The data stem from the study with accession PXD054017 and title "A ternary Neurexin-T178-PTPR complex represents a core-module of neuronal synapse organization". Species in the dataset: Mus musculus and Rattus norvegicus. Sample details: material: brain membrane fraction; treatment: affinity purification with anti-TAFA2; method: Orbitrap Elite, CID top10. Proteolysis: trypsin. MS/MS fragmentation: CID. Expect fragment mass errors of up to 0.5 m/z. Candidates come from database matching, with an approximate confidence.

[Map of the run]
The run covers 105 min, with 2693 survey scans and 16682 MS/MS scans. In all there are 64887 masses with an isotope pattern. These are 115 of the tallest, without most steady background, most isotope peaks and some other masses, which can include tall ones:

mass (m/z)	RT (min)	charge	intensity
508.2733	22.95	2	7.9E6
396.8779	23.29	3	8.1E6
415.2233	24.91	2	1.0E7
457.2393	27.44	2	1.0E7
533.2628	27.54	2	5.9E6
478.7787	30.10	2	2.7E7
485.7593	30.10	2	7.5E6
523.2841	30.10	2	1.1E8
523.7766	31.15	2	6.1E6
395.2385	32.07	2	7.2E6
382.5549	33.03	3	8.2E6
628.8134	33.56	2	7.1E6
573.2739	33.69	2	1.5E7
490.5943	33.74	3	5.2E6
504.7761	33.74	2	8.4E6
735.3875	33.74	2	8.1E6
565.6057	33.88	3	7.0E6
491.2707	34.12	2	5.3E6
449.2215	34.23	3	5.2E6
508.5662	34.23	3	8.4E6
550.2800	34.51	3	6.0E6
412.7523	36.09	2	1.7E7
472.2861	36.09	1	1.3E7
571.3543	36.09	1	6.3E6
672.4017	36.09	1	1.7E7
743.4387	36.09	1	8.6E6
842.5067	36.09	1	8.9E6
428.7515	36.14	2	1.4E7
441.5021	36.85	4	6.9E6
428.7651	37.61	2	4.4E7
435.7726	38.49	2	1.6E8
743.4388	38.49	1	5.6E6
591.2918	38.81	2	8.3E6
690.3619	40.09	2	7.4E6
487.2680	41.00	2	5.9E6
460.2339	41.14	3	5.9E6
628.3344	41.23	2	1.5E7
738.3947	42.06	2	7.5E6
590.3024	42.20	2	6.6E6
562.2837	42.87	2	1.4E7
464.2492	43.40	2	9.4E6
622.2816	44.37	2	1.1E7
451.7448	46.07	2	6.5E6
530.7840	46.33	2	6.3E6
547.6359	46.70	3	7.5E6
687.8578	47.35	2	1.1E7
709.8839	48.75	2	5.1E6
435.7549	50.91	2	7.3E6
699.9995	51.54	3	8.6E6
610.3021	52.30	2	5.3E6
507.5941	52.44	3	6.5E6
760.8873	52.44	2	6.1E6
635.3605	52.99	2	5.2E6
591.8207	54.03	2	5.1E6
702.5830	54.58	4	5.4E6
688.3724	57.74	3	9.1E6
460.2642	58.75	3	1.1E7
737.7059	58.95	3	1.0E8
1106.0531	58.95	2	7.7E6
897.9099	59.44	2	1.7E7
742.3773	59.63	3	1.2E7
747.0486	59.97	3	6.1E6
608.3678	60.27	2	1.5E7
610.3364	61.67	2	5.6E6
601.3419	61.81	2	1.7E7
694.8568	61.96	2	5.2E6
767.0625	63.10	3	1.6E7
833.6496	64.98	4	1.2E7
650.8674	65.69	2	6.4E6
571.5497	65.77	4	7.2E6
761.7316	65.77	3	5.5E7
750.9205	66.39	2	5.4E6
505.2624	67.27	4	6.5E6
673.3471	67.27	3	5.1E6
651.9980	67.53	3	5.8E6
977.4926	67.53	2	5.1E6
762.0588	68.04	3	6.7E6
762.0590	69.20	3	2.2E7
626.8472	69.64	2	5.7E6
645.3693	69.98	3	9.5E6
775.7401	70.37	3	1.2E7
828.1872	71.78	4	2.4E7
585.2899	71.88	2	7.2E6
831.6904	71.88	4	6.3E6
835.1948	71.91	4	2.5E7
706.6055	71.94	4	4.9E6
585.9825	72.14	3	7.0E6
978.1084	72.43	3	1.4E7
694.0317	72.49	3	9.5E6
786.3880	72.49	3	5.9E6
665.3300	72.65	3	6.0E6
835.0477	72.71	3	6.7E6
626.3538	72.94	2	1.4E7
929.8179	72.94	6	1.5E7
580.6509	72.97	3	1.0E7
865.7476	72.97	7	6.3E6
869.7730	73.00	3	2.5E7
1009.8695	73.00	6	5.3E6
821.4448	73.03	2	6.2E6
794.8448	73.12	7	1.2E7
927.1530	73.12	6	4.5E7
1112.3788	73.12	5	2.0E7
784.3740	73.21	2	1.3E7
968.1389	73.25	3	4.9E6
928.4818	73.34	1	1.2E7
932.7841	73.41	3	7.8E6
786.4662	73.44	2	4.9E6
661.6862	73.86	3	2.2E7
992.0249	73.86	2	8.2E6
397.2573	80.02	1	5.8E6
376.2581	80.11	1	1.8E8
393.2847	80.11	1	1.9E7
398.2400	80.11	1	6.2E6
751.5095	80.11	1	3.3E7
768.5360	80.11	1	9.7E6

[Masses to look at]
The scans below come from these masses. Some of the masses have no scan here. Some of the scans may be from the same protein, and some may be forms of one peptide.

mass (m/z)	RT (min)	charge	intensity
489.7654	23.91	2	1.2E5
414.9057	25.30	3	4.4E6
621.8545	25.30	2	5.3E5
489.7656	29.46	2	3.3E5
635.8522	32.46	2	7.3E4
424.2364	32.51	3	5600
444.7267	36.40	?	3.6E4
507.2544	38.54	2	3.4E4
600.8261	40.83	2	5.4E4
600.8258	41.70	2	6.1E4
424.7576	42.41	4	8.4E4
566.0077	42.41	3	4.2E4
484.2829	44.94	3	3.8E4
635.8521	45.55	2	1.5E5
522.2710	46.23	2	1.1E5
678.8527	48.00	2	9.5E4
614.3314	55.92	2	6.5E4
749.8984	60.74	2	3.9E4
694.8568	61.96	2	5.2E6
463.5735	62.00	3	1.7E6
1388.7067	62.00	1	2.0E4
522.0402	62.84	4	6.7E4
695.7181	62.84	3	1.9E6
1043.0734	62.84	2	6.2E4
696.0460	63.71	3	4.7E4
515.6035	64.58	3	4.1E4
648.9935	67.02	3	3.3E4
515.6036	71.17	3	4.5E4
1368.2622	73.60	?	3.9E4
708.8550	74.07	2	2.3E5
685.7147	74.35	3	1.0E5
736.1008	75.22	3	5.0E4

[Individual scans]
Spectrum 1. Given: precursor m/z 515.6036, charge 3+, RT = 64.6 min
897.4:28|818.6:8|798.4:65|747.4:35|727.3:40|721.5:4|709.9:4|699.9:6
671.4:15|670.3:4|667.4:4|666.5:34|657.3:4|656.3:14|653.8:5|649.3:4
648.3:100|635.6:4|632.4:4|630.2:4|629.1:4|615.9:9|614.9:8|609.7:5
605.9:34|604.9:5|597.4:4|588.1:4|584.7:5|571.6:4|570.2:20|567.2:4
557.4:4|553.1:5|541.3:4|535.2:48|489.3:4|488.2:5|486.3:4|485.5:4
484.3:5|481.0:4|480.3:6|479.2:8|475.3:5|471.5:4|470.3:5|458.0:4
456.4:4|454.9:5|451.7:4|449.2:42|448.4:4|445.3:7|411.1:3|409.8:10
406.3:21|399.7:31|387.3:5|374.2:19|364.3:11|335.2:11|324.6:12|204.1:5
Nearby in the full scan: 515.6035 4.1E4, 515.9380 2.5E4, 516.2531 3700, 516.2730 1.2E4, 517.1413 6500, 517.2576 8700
Fragment annotation: 335.2 y3; 406.3 y4; 535.2 y5; 648.3 y6; 324.6 y6(2+); 747.4 y7; 374.2 y7(2+); 818.6 y8; 409.8 y8(2+); 445.3 y9(2+); 456.4 b4; 656.3 b6; 727.3 b7; 364.3 b7(2+); 798.4 b8; 399.7 b8(2+); 897.4 b9; 449.2 b9(2+); 570.2 b11(2+); 605.9 b12(2+); 671.4 b13(2+); 699.9 b14(2+); 649.3 y6 M+1; 657.3 b6 M+1
Leading candidate: (fo)-KIGEAEAAVIEAMGK
Confidence in the match: possible
Could also be: K(fo)IGEAEAAVIEAMGK (unlikely)
Positional isomers that this scan does not fully resolve.
Protein: Flotillin-2 (Flot2, Q60634), if the peptide is right

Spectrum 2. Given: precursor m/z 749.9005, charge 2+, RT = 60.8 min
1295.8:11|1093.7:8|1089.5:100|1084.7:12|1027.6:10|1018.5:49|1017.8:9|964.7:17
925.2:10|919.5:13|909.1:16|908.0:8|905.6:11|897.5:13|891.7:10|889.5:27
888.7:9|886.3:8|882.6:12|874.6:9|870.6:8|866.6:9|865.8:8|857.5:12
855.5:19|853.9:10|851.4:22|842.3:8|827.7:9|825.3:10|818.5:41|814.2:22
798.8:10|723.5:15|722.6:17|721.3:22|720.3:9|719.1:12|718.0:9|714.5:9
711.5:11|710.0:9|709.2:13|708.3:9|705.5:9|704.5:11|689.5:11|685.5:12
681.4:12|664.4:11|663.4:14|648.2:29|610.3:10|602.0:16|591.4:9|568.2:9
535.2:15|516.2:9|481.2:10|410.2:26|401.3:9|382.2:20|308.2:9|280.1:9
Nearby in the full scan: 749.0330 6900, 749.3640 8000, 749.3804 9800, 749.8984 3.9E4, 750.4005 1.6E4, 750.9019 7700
Fragment annotation: 535.2 y5; 818.5 y8; 889.5 y9; 1018.5 y10; 1089.5 y11; 410.2 b4; 481.2 b5; 610.3 b6; 681.4 b7; 851.4 b9; 964.7 b10; 1093.7 b11; 1295.8 b13; 663.4 b7-H2O; 382.2 a4
Leading candidate: KIGE(-h2o)AEAAVIEAMGK
Confidence in the match: probable
Protein: Flotillin-2 (Flot2, Q60634)

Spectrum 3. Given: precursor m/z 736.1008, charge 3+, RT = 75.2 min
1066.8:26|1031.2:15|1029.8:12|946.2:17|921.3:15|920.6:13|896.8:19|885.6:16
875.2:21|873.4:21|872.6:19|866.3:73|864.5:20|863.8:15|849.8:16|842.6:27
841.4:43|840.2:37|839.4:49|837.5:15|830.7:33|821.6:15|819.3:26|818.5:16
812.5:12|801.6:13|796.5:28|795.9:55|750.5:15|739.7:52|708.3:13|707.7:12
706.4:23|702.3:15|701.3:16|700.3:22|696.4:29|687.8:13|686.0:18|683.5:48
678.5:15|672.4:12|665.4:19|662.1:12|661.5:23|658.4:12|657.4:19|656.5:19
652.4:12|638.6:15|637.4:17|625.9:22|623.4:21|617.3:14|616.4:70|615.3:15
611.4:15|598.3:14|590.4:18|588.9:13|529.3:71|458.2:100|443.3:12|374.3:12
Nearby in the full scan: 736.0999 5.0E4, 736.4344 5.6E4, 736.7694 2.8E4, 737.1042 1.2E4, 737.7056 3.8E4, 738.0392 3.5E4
Fragment annotation: 458.2 y4; 529.3 y5; 616.4 y6; 885.6 y8; 683.5 y13(2+); 896.8 y17(2+); 946.2 y18(2+); 841.4 b8; 590.4 b11(2+); 661.5 b13(2+); 739.7 b14(2+); 795.9 b15(2+); 839.4 b16(2+); 875.2 b17(2+); 830.7 b16-H2O(2+); 598.3 y6-H2O or y17(3+); 625.9 b12(2+) or y12-H2O(2+); 617.3 y6 M+1; 842.6 b8 M+1
Leading candidate: MALVLEALPQIAAK(fo)ISAPLTK
Confidence in the match: probable
Protein: Flotillin-2 (Flot2, Q60634)

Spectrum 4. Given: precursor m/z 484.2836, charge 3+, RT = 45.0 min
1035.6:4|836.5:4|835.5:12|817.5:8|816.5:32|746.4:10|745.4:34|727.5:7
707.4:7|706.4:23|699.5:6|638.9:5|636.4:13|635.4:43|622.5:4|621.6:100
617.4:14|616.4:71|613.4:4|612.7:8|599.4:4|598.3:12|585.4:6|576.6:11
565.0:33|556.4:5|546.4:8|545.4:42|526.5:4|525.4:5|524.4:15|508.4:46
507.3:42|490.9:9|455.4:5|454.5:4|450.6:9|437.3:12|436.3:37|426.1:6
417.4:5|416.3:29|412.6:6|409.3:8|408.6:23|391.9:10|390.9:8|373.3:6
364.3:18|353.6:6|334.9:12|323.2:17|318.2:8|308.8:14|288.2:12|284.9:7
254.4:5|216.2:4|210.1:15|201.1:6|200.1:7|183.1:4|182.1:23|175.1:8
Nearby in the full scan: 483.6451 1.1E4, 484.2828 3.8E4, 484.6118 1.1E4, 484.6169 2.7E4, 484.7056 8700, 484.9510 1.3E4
Fragment annotation: no ion series assigned
Leading candidate: unidentified

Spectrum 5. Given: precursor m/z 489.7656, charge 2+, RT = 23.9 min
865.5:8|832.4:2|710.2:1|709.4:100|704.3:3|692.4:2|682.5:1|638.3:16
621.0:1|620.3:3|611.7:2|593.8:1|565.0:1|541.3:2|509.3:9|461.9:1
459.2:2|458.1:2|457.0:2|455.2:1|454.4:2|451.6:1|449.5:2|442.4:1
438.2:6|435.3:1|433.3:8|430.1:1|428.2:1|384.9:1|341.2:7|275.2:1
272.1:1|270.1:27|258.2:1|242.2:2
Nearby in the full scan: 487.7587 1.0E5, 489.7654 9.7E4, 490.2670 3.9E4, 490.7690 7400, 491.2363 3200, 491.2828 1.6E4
Fragment annotation: 438.2 y3; 509.3 y4; 638.3 y5; 709.4 y6; 865.5 y7; 433.3 y7(2+); 270.1 b2; 341.2 b3; 704.3 b6; 832.4 b7; 620.3 y5-H2O; 710.2 y6 M+1
Leading candidate: LK(fo)AEAYQK
Confidence in the match: probable
Protein: Flotillin-2 (Flot2, Q60634)

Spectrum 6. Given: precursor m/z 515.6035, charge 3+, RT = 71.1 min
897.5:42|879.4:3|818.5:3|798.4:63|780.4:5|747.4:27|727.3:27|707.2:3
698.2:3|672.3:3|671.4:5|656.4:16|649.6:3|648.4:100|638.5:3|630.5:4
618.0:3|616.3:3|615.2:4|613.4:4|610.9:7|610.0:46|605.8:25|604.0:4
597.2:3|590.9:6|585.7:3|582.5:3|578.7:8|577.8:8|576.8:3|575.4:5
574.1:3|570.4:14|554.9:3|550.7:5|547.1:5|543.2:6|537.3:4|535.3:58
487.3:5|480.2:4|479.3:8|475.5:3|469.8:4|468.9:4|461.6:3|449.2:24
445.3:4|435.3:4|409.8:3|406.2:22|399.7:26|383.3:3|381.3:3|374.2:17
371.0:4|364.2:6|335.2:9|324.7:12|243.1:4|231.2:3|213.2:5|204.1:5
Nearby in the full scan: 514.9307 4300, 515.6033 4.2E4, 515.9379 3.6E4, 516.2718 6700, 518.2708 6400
Against scan 2, the neutral mass is about 46.00 Da heavier. Shared peaks include scan 2's y5 and y8. Shifted by that mass: that scan's b6 to 656.4, b7 to 727.3, b9 to 897.5.
Fragment annotation: 204.1 y2; 335.2 y3; 406.2 y4; 535.3 y5; 648.4 y6; 324.7 y6(2+); 747.4 y7; 374.2 y7(2+); 818.5 y8; 409.8 y8(2+); 445.3 y9(2+); 610.0 y12(2+); 656.4 b6; 727.3 b7; 364.2 b7(2+); 798.4 b8; 399.7 b8(2+); 897.5 b9; 449.2 b9(2+); 570.4 b11(2+); 605.8 b12(2+); 671.4 b13(2+); 780.4 b8-H2O
Leading candidate: (fo)-KIGEAEAAVIEAMGK
Confidence in the match: possible
Could also be: K(fo)IGEAEAAVIEAMGK (unlikely)
Positional isomers that this scan does not fully resolve.
Protein: Flotillin-2 (Flot2, Q60634), if the peptide is right

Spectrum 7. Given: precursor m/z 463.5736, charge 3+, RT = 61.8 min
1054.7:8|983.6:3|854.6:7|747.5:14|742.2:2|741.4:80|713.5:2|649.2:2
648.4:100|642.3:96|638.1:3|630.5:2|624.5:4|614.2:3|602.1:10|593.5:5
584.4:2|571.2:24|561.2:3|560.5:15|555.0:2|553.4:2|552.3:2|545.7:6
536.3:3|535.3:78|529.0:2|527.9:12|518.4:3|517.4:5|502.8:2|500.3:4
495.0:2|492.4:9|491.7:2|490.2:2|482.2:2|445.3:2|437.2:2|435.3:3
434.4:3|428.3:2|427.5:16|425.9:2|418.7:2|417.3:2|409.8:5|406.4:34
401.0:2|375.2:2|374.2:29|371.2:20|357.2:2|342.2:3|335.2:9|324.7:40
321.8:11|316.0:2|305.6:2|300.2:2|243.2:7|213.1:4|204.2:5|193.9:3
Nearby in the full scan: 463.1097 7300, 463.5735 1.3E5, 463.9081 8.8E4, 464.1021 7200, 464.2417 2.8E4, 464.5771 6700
Compared with scan 2, the neutral mass is about 110.09 Da lighter. The peaks in common include scan 2's y5. Moved by the same mass: that scan's b4 to 300.2 (b3 here), b5 to 371.2 (b4 here), b6 to 500.3 (b5 here), b7 to 571.2 (b6 here), b9 to 741.4 (b8 here).
Fragment annotation: 204.2 y2; 335.2 y3; 406.4 y4; 535.3 y5; 648.4 y6; 324.7 y6(2+); 747.5 y7; 374.2 y7(2+); 409.8 y8(2+); 300.2 b3; 371.2 b4; 500.3 b5; 571.2 b6; 642.3 b7; 321.8 b7(2+); 741.4 b8; 854.6 b9; 427.5 b9(2+); 983.6 b10; 492.4 b10(2+); 1054.7 b11; 527.9 b11(2+); 593.5 b12(2+); 517.4 y5-H2O; 482.2 b5-H2O; 553.4 b6-H2O; 649.2 y6 M+1; 742.2 b8 M+1
Leading candidate: IGEAEAAVIEAMGK
Confidence in the match: confident
Protein: Flotillin-2 (Flot2, Q60634)

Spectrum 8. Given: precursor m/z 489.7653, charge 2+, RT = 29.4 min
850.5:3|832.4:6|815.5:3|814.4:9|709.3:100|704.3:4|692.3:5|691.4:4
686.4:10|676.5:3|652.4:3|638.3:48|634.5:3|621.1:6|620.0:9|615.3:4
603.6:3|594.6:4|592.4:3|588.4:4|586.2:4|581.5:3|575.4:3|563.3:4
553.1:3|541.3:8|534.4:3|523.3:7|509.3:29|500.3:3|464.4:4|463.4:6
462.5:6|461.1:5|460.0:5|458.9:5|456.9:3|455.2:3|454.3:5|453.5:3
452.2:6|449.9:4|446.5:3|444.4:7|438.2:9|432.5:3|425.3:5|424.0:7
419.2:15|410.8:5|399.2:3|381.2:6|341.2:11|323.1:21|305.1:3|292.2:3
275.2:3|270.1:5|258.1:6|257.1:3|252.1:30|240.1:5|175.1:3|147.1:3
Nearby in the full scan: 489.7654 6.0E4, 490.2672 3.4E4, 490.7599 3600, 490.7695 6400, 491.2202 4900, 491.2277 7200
The same precursor as scan 5, but 6 min later. A modification may sit on another residue here, which would move the fragments between the two sites. Recurring here: scan 5's b2, b3, b6, b7, y3, y4, y5 and y6.
Fragment annotation: 147.1 y1; 275.2 y2; 438.2 y3; 509.3 y4; 638.3 y5; 709.3 y6; 419.2 y7(2+); 270.1 b2; 341.2 b3; 541.3 b5; 704.3 b6; 832.4 b7; 257.1 y2-H2O; 258.1 y2-NH3; 691.4 y6-H2O; 692.3 y6-NH3; 252.1 b2-H2O; 323.1 b3-H2O; 452.2 b4-H2O; 523.3 b5-H2O; 686.4 b6-H2O; 814.4 b7-H2O; 815.5 b7-H2O M+1
Leading candidate: (fo)-LKAEAYQK
Confidence in the match: probable
Protein: Flotillin-2 (Flot2, Q60634)

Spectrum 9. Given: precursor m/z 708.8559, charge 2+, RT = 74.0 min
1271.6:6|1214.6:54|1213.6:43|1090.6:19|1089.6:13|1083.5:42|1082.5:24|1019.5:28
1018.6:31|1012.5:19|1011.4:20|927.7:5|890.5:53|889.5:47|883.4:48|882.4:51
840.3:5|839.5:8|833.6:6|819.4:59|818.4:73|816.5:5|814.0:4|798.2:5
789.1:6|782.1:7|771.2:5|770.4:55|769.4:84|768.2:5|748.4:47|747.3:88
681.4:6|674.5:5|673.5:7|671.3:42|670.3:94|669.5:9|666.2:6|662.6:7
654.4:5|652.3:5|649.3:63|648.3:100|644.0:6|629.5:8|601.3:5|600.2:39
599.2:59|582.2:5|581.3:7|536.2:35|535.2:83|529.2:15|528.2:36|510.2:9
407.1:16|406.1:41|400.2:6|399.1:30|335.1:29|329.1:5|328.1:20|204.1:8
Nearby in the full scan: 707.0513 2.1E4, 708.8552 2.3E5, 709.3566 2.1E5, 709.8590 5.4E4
Compared with scan 7, the neutral mass is about 28.00 Da heavier. Recurring here: that scan's y2, y3, y4, y5, y6 and y7. Moved by the same mass: scan 7's b3 to 328.1, b4 to 399.1, b5 to 528.2, b6 to 599.2, b7 to 670.3.
Fragment annotation: 204.1 y2; 335.1 y3; 406.1 y4; 535.2 y5; 648.3 y6; 747.3 y7; 818.4 y8; 889.5 y9; 1018.6 y10; 1089.6 y11; 328.1 b3; 399.1 b4; 528.2 b5; 599.2 b6; 670.3 b7; 769.4 b8; 882.4 b9; 1011.4 b10; 1082.5 b11; 1213.6 b12; 629.5 y13-H2O(2+); 510.2 b5-H2O; 581.3 b6-H2O; 652.3 b7-H2O; 400.2 b4 M+1; 407.1 y4 M+1; 529.2 b5 M+1; 536.2 y5 M+1; 671.3 b7 M+1; 748.4 y7 M+1; 770.4 b8 M+1
Leading candidate: (fo)-IGEAEAAVIEAMGK
Confidence in the match: probable
Protein: Flotillin-2 (Flot2, Q60634)

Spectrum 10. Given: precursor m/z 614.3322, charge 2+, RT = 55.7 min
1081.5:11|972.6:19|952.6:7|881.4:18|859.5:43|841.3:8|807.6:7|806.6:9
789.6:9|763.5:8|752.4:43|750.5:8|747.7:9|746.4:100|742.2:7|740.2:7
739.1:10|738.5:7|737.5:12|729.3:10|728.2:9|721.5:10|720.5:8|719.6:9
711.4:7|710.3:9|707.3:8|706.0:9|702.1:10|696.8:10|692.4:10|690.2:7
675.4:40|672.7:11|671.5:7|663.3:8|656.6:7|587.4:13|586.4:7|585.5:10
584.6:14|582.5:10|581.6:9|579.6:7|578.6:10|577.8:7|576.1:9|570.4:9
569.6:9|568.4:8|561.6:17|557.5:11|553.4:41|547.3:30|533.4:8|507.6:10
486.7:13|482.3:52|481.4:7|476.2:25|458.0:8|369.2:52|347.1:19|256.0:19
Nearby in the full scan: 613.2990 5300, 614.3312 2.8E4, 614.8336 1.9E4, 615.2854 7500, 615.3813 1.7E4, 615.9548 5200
Fragment annotation: 347.1 y3; 476.2 y4; 547.3 y5; 675.4 y6; 746.4 y7; 859.5 y8; 972.6 y9; 486.7 y9(2+); 256.0 b2; 369.2 b3; 482.3 b4; 553.4 b5; 752.4 b7; 881.4 b8; 952.6 b9; 1081.5 b10; 729.3 y7-NH3
Leading candidate: (fo)-QVLLAQAEAEK
Confidence in the match: probable
Protein: Flotillin-2 (Flot2, Q60634)

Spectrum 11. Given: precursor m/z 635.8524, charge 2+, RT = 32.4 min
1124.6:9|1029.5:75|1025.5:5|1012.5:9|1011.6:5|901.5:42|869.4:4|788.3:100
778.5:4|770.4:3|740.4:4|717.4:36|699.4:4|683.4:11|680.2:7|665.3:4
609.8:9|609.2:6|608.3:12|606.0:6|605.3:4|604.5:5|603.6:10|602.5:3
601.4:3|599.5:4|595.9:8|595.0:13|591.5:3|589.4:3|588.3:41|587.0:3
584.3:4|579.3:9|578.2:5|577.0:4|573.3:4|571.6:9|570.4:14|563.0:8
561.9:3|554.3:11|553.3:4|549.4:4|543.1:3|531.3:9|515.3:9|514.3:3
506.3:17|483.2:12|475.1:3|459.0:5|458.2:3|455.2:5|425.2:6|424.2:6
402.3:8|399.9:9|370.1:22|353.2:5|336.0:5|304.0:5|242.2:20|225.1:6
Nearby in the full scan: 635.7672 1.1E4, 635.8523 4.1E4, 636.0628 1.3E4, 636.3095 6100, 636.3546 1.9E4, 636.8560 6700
Fragment annotation: 402.3 y3; 531.3 y4; 588.3 y5; 717.4 y6; 788.3 y7; 901.5 y8; 1029.5 y9; 515.3 y9(2+); 579.3 y10(2+); 242.2 b2; 370.1 b3; 483.2 b4; 554.3 b5; 683.4 b6; 740.4 b7; 869.4 b8; 1025.5 b9; 1124.6 b10; 514.3 y4-NH3; 699.4 y6-H2O; 770.4 y7-H2O; 1011.6 y9-H2O; 1012.5 y9-NH3; 506.3 y9-H2O(2+); 225.1 b2-NH3; 353.2 b3-NH3; 665.3 b6-H2O; 455.2 a4; 570.4 y5-H2O or y10-H2O(2+); 589.4 y5 M+1
Leading candidate: IQQIAEGEK(fo)VK
Confidence in the match: probable
Protein: Flotillin-2 (Flot2, Q60634)

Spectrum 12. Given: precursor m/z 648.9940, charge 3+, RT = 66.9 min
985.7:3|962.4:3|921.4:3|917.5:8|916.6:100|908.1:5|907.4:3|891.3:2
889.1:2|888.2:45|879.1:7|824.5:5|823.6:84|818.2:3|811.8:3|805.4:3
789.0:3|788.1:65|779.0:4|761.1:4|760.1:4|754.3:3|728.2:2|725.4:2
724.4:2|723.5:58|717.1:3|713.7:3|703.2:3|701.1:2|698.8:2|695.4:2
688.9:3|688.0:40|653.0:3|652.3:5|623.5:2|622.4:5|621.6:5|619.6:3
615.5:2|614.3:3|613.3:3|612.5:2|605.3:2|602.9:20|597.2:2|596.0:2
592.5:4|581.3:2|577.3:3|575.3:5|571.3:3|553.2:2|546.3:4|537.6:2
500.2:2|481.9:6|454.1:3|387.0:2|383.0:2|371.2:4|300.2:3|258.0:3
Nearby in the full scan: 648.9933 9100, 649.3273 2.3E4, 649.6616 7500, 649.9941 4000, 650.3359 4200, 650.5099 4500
Against scan 7, this peptide measures about 556.26 Da heavier. The peaks in common include scan 7's b3, b4, b5 and b6. Shifted by that mass, divided by the ion's charge: that scan's y3 to 891.3 (y8 here), y4 to 962.4 (y9 here), y6(2+) to 602.9 (y11(2+) here), y8(2+) to 688.0 (y13(2+) here).
Fragment annotation: 575.3 y5; 891.3 y8; 962.4 y9; 602.9 y11(2+); 688.0 y13(2+); 723.5 y14(2+); 788.1 y15(2+); 823.6 y16(2+); 888.2 y17(2+); 916.6 y18(2+); 300.2 b3; 371.2 b4; 500.2 b5; 571.3 b6
Leading candidate: IGEAEAAVIEAMGKAEAER
Confidence in the match: confident
Protein: Flotillin-2 (Flot2, Q60634)

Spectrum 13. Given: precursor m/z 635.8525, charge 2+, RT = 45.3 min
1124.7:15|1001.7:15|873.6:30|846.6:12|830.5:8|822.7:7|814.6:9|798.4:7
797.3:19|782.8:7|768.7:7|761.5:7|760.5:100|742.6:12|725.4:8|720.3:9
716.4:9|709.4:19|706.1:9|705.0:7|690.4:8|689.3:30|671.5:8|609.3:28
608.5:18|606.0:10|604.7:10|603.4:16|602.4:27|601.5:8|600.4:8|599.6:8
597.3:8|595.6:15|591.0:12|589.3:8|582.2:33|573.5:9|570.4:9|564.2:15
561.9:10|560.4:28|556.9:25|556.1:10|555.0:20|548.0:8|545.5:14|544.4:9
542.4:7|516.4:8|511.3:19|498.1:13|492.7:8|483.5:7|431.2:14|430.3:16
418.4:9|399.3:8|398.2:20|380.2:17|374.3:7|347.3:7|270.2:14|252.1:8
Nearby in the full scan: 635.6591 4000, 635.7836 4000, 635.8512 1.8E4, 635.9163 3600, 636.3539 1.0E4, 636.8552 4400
Fragment annotation: 374.3 y3; 560.4 y5; 689.3 y6; 760.5 y7; 873.6 y8; 1001.7 y9; 270.2 b2; 398.2 b3; 511.3 b4; 582.2 b5; 1124.7 b10; 542.4 y5-H2O; 671.5 y6-H2O; 252.1 b2-H2O; 380.2 b3-H2O; 483.5 a4; 690.4 y6 M+1; 761.5 y7 M+1
Leading candidate: (fo)-IQQIAEGEKVK
Confidence in the match: probable
Protein: Flotillin-2 (Flot2, Q60634)

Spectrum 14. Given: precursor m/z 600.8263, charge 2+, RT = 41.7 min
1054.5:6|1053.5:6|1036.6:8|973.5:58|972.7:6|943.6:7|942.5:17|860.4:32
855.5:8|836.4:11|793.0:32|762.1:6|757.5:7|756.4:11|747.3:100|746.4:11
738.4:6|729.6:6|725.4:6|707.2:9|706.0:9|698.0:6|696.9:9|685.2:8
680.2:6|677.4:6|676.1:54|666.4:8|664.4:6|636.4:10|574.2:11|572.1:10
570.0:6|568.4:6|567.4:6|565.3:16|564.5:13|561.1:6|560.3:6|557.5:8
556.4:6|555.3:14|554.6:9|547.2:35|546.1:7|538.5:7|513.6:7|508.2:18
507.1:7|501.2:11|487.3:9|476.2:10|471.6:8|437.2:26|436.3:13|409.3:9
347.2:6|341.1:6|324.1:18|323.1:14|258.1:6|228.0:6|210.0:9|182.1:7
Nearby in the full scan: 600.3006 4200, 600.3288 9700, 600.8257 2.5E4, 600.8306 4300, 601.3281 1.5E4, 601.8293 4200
Relative to scan 10, this peptide measures about 27.01 Da lighter. Shared peaks include that scan's y3, y4 and y5. Shifted by that mass: scan 10's b7 to 725.4.
Fragment annotation: 347.2 y3; 476.2 y4; 547.2 y5; 676.1 y6; 747.3 y7; 860.4 y8; 973.5 y9; 487.3 y9(2+); 228.0 b2; 341.1 b3; 725.4 b7; 258.1 y2-H2O; 210.0 b2-H2O; 323.1 b3-H2O; 324.1 b3-NH3; 436.3 b4-H2O; 437.2 b4-NH3; 508.2 b5-NH3; 836.4 b8-H2O; 1036.6 b10-H2O
Leading candidate: QVLLAQ(deam)AEAEK
Confidence in the match: confident
Protein: Flotillin-2 (Flot2, Q60634)

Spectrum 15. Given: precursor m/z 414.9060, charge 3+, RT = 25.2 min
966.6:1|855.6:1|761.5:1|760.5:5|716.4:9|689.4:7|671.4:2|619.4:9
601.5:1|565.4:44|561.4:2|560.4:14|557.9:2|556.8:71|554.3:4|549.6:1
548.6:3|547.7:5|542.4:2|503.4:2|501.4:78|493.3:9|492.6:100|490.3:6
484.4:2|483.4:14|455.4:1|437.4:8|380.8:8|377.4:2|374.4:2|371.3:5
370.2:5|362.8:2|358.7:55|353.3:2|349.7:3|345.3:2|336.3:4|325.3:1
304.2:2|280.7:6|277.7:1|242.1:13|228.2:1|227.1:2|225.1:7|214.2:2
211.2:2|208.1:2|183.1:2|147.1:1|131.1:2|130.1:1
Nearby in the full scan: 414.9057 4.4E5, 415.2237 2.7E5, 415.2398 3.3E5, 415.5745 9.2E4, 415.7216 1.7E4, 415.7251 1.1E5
Against scan 11, this peptide measures about 27.99 Da lighter. Shared peaks include that scan's b3, b4 and b5. Shifted by that mass, divided by the ion's charge: that scan's y3 to 374.4, y5 to 560.4, y6 to 689.4, y7 to 760.5, y9(2+) to 501.4.
Fragment annotation: 374.4 y3; 560.4 y5; 280.7 y5(2+); 689.4 y6; 760.5 y7; 380.8 y7(2+); 437.4 y8(2+); 501.4 y9(2+); 565.4 y10(2+); 370.2 b3; 483.4 b4; 554.3 b5; 336.3 y6-H2O(2+); 225.1 b2-NH3; 353.3 b3-NH3; 490.3 b9-H2O(2+); 242.1 b2 or b4(2+); 484.4 b4 M+1; 561.4 y5 M+1; 761.5 y7 M+1
Leading candidate: IQQIAEGEKVK
Confidence in the match: confident
Protein: Flotillin-2 (Flot2, Q60634)

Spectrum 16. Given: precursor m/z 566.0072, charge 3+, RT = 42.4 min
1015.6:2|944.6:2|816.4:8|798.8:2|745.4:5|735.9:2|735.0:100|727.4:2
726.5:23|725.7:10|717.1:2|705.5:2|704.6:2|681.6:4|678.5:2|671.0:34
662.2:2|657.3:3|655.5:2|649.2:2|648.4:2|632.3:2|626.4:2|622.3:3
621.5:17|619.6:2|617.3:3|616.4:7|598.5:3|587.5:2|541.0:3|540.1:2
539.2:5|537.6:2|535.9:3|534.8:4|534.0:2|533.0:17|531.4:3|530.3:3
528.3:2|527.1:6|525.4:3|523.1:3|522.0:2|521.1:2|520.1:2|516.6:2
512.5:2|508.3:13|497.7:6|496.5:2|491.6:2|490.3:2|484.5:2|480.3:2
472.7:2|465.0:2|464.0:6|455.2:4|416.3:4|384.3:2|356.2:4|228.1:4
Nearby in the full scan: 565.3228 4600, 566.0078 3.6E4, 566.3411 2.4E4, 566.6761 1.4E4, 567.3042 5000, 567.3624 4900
Fragment annotation: 416.3 y3; 616.4 y5; 745.4 y6; 816.4 y7; 944.6 y8; 1015.6 y9; 508.3 y9(2+); 621.5 y11(2+); 671.0 y12(2+); 735.0 y13(2+); 533.0 y14(3+); 228.1 b2; 356.2 b3; 455.2 b4; 528.3 y4-NH3; 617.3 y5 M+1
Leading candidate: VKQVLLAQAEAEKIR
Confidence in the match: confident
Protein: Flotillin-2 (Flot2, Q60634)

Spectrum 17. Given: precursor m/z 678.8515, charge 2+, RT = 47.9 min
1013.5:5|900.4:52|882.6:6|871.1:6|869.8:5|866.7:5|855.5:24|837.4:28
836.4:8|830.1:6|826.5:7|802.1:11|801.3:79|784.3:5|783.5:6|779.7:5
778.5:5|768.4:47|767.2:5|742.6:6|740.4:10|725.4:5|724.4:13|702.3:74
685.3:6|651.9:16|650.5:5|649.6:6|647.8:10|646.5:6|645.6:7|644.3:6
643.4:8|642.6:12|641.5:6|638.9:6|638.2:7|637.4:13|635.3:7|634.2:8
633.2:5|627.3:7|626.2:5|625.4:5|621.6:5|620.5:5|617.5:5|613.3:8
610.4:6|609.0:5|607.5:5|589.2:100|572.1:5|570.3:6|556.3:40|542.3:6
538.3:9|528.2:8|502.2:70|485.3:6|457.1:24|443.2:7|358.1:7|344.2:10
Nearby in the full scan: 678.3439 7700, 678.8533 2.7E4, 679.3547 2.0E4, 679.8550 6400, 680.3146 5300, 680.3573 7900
Fragment annotation: 502.2 y5; 589.2 y6; 702.3 y7; 801.3 y8; 900.4 y9; 1013.5 y10; 344.2 b3; 457.1 b4; 556.3 b5; 768.4 b7; 855.5 b8; 572.1 y6-NH3; 685.3 y7-NH3; 538.3 b5-H2O; 637.4 b6-H2O; 837.4 b8-H2O; 740.4 a7; 638.2 b6-H2O M+1
Leading candidate: VDEIVVLSGD(-h2o)NSK
Confidence in the match: possible
Could also be: VDEIVVLSGDNS(-h2o)K (possible)
Positional isomers that this scan does not fully resolve.
Protein: Flotillin-2 (Flot2, Q60634)

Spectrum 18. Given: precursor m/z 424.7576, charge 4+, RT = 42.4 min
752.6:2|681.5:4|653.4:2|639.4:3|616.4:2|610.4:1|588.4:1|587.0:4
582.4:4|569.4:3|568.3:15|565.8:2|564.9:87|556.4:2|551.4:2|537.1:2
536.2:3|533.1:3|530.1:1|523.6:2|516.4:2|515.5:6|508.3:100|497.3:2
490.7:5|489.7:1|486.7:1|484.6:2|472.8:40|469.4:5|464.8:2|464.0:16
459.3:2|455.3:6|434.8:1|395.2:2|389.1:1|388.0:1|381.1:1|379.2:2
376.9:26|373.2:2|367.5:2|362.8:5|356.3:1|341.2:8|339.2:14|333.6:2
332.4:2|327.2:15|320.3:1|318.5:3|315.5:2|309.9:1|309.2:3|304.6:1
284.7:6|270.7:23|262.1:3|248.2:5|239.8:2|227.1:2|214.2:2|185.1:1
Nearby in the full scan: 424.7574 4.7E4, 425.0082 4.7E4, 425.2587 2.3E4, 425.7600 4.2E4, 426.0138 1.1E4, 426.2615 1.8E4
Fragment annotation: 373.2 y6(2+); 472.8 y8(2+); 508.3 y9(2+); 564.9 y10(2+); 455.3 b4; 568.3 b5; 284.7 b5(2+); 681.5 b6; 376.9 b7(2+); 464.0 y8-H2O(2+); 339.2 b3-NH3 or y9(3+); 569.4 b5 M+1
Leading candidate: VKQVLLAQAEAEKIR
Confidence in the match: confident
Protein: Flotillin-2 (Flot2, Q60634)

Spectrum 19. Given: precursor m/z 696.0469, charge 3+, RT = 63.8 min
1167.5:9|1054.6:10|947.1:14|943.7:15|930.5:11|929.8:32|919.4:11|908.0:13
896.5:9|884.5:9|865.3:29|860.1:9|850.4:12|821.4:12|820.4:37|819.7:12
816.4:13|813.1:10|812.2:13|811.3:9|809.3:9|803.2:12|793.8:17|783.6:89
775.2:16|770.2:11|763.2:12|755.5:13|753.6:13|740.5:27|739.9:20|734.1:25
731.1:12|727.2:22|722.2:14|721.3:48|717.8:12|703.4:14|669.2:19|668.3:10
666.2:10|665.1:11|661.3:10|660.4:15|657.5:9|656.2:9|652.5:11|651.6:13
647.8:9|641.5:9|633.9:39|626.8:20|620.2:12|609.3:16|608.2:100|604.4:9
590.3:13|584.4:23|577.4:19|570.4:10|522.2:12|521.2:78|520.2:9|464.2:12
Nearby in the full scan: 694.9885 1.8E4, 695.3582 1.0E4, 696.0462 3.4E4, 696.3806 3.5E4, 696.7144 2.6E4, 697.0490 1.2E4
Fragment annotation: 464.2 y4; 521.2 y5; 608.2 y6; 721.3 y7; 820.4 y8; 919.4 y9; 908.0 y17(2+); 943.7 y18(2+); 1054.6 b10; 1167.5 b11; 584.4 b11(2+); 633.9 b12(2+); 739.9 b14(2+); 783.6 b15(2+); 812.2 b16(2+); 522.2 y5 M+1; 609.3 y6 M+1; 722.2 y7 M+1; 821.4 y8 M+1
Leading candidate: ISAPLTKVDEIVVLSGDN(deam)SK
Confidence in the match: probable
Protein: Flotillin-2 (Flot2, Q60634)

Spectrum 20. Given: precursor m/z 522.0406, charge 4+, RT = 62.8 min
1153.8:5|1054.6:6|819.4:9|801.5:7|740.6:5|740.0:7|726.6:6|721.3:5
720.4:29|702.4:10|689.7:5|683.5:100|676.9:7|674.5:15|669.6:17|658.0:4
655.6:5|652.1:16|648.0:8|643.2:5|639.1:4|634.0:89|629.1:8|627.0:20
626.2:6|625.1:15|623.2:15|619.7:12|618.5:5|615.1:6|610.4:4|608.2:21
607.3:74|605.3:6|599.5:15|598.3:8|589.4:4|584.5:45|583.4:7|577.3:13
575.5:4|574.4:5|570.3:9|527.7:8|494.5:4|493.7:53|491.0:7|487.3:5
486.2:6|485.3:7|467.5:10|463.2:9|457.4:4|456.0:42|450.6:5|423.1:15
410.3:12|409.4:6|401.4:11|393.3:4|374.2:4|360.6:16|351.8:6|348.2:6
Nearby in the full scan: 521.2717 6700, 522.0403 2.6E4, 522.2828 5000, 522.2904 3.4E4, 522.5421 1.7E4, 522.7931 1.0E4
Against scan 19, this peptide measures about 0.99 Da lighter. Shared peaks include scan 19's b10, b11(2+), b12(2+) and b14(2+).
Fragment annotation: 348.2 y3; 463.2 y4; 607.3 y6; 720.4 y7; 360.6 y7(2+); 819.4 y8; 410.3 y8(2+); 583.4 b6; 1054.6 b10; 527.7 b10(2+); 584.5 b11(2+); 634.0 b12(2+); 683.5 b13(2+); 740.0 b14(2+); 589.4 y6-H2O; 702.4 y7-H2O; 625.1 b12-H2O(2+); 674.5 b13-H2O(2+); 608.2 y6 M+1; 721.3 y7 M+1
Leading candidate: ISAPLTKVDEIVVLSGDNSK
Confidence in the match: confident
Protein: Flotillin-2 (Flot2, Q60634)

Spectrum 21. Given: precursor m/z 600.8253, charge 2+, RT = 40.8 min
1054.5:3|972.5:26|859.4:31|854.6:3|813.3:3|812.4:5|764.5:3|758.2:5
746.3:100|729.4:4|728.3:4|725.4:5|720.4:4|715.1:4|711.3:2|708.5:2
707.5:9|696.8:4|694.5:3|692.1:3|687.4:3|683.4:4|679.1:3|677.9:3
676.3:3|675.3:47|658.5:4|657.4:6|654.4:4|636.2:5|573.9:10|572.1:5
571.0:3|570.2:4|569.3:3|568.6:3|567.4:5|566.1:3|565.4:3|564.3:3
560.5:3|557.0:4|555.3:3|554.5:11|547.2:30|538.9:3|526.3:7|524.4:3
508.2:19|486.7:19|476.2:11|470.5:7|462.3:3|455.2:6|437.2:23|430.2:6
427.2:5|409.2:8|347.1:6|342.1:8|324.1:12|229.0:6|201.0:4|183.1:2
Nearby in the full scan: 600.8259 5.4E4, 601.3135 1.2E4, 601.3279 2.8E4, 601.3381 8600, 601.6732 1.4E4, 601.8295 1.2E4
The same precursor as scan 14. A modification may sit on another residue here, which would move the fragments between the two sites. Recurring here: scan 14's b7, y3, y4 and y5.
Fragment annotation: 347.1 y3; 476.2 y4; 547.2 y5; 675.3 y6; 746.3 y7; 859.4 y8; 430.2 y8(2+); 972.5 y9; 486.7 y9(2+); 229.0 b2; 342.1 b3; 455.2 b4; 526.3 b5; 654.4 b6; 725.4 b7; 854.6 b8; 1054.5 b10; 728.3 y7-H2O; 324.1 b3-H2O; 437.2 b4-H2O; 508.2 b5-H2O; 707.5 b7-H2O; 427.2 a4; 676.3 y6 M+1; 708.5 b7-H2O M+1
Leading candidate: Q(deam)VLLAQAEAEK
Confidence in the match: confident
Protein: Flotillin-2 (Flot2, Q60634)

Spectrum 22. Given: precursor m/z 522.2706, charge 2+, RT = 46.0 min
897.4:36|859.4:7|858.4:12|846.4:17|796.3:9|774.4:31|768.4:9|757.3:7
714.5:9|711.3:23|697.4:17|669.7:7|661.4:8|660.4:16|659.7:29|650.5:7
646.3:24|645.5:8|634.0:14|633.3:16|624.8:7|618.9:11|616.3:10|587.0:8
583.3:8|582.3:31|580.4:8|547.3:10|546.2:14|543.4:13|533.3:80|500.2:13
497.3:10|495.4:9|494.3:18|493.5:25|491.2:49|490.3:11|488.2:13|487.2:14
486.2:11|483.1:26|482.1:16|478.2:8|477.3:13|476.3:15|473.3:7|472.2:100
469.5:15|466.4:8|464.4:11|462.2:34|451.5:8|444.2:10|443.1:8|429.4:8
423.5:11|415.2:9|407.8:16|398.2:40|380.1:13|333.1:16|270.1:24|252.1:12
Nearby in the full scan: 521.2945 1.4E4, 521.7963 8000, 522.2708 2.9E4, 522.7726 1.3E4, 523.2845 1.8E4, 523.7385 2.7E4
Against scan 13, this peptide measures about 227.16 Da lighter. Shared peaks include scan 13's b2, b3 and b5. Shifted by that mass: scan 13's b10 to 897.4 (b8 here), y5 to 333.1 (y3 here), y6 to 462.2 (y4 here), y7 to 533.3 (y5 here), y8 to 646.3 (y6 here).
Fragment annotation: 333.1 y3; 462.2 y4; 533.3 y5; 646.3 y6; 774.4 y7; 270.1 b2; 398.2 b3; 582.3 b5; 711.3 b6; 768.4 b7; 897.4 b8; 444.2 y4-H2O; 757.3 y7-NH3; 252.1 b2-H2O; 380.1 b3-H2O; 494.3 b4-NH3; 583.3 b5 M+1
Leading candidate: (fo)-IQQIAEGEK
Confidence in the match: probable
Protein: Flotillin-2 (Flot2, Q60634)

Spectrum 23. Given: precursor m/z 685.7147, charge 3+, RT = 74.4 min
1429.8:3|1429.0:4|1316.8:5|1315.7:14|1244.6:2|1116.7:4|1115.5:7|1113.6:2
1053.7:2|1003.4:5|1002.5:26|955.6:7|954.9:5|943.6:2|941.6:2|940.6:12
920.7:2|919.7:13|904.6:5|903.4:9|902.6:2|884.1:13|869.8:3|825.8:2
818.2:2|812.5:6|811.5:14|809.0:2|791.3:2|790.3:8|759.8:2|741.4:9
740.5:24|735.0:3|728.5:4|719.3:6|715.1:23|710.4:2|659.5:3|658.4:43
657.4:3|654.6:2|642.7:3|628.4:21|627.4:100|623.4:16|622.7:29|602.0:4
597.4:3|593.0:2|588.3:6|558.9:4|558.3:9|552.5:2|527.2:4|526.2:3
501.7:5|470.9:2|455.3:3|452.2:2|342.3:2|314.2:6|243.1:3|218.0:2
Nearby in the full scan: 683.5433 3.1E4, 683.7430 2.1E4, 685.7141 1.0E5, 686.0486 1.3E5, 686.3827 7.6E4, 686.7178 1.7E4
Fragment annotation: 218.0 y2; 627.4 y6; 314.2 y6(2+); 740.5 y7; 811.5 y8; 940.6 y9; 470.9 y9(2+); 1053.7 y10; 588.3 b6; 719.3 b7; 790.3 b8; 903.4 b9; 452.2 b9(2+); 1002.5 b10; 501.7 b10(2+); 1115.5 b11; 558.3 b11(2+); 1244.6 b12; 622.7 b12(2+); 1315.7 b13; 658.4 b13(2+); 715.1 b14(2+); 884.1 b17(2+); 919.7 b18(2+); 954.9 b19(2+); 628.4 y6 M+1; 741.4 y7 M+1; 791.3 b8 M+1; 812.5 y8 M+1; 904.6 b9 M+1; 941.6 y9 M+1; 1003.4 b10 M+1; 1116.7 b11 M+1; 1316.8 b13 M+1
Leading candidate: YGD(-h2o)AAKMALVLEALPQIAAK
Confidence in the match: likely
Protein: Flotillin-2 (Flot2, Q60634), if the peptide is right

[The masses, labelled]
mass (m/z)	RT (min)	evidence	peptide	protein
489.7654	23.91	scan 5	LK(fo)AEAYQK	Flot2
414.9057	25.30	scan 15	IQQIAEGEKVK	Flot2
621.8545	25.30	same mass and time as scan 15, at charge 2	IQQIAEGEKVK	Flot2
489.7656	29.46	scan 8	(fo)-LKAEAYQK	Flot2
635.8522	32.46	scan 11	IQQIAEGEK(fo)VK	Flot2
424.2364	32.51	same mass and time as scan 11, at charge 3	IQQIAEGEK(fo)VK	Flot2
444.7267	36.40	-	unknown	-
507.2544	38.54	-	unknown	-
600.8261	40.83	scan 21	Q(deam)VLLAQAEAEK	Flot2
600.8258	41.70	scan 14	QVLLAQ(deam)AEAEK	Flot2
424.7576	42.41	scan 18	VKQVLLAQAEAEKIR	Flot2
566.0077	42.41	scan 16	VKQVLLAQAEAEKIR	Flot2
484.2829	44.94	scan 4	unknown	-
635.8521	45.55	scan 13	(fo)-IQQIAEGEKVK	Flot2
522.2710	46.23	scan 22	(fo)-IQQIAEGEK	Flot2
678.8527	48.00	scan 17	VDEIVVLSGD(-h2o)NSK (site uncertain)	Flot2
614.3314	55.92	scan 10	(fo)-QVLLAQAEAEK	Flot2
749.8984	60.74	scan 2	KIGE(-h2o)AEAAVIEAMGK	Flot2
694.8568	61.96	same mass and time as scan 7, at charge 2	IGEAEAAVIEAMGK	Flot2
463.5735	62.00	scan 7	IGEAEAAVIEAMGK	Flot2
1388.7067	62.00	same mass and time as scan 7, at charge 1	IGEAEAAVIEAMGK	Flot2
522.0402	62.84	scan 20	ISAPLTKVDEIVVLSGDNSK	Flot2
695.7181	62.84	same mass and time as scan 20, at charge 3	ISAPLTKVDEIVVLSGDNSK	Flot2
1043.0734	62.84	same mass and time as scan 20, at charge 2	ISAPLTKVDEIVVLSGDNSK	Flot2
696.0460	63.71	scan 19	ISAPLTKVDEIVVLSGDN(deam)SK	Flot2
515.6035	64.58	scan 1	(fo)-KIGEAEAAVIEAMGK (uncertain)	Flot2, if the peptide is right
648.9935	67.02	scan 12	IGEAEAAVIEAMGKAEAER	Flot2
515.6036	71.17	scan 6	(fo)-KIGEAEAAVIEAMGK (uncertain)	Flot2, if the peptide is right
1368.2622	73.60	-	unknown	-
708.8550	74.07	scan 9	(fo)-IGEAEAAVIEAMGK	Flot2
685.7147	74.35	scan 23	YGD(-h2o)AAKMALVLEALPQIAAK (uncertain)	Flot2, if the peptide is right
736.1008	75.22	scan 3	MALVLEALPQIAAK(fo)ISAPLTK	Flot2

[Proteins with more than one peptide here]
- Scans 2, 3, 5, 7, 8, 9, 10, 11, 12, 13, 14, 15, 16, 17, 18, 19, 20, 21 and 22: 11 peptides of Flotillin-2 (Flot2, Q60634). These scans cover residues 297-340, 343-350 and 357-390 of its 428 residues. Scans 1, 6 and 23 may belong here too.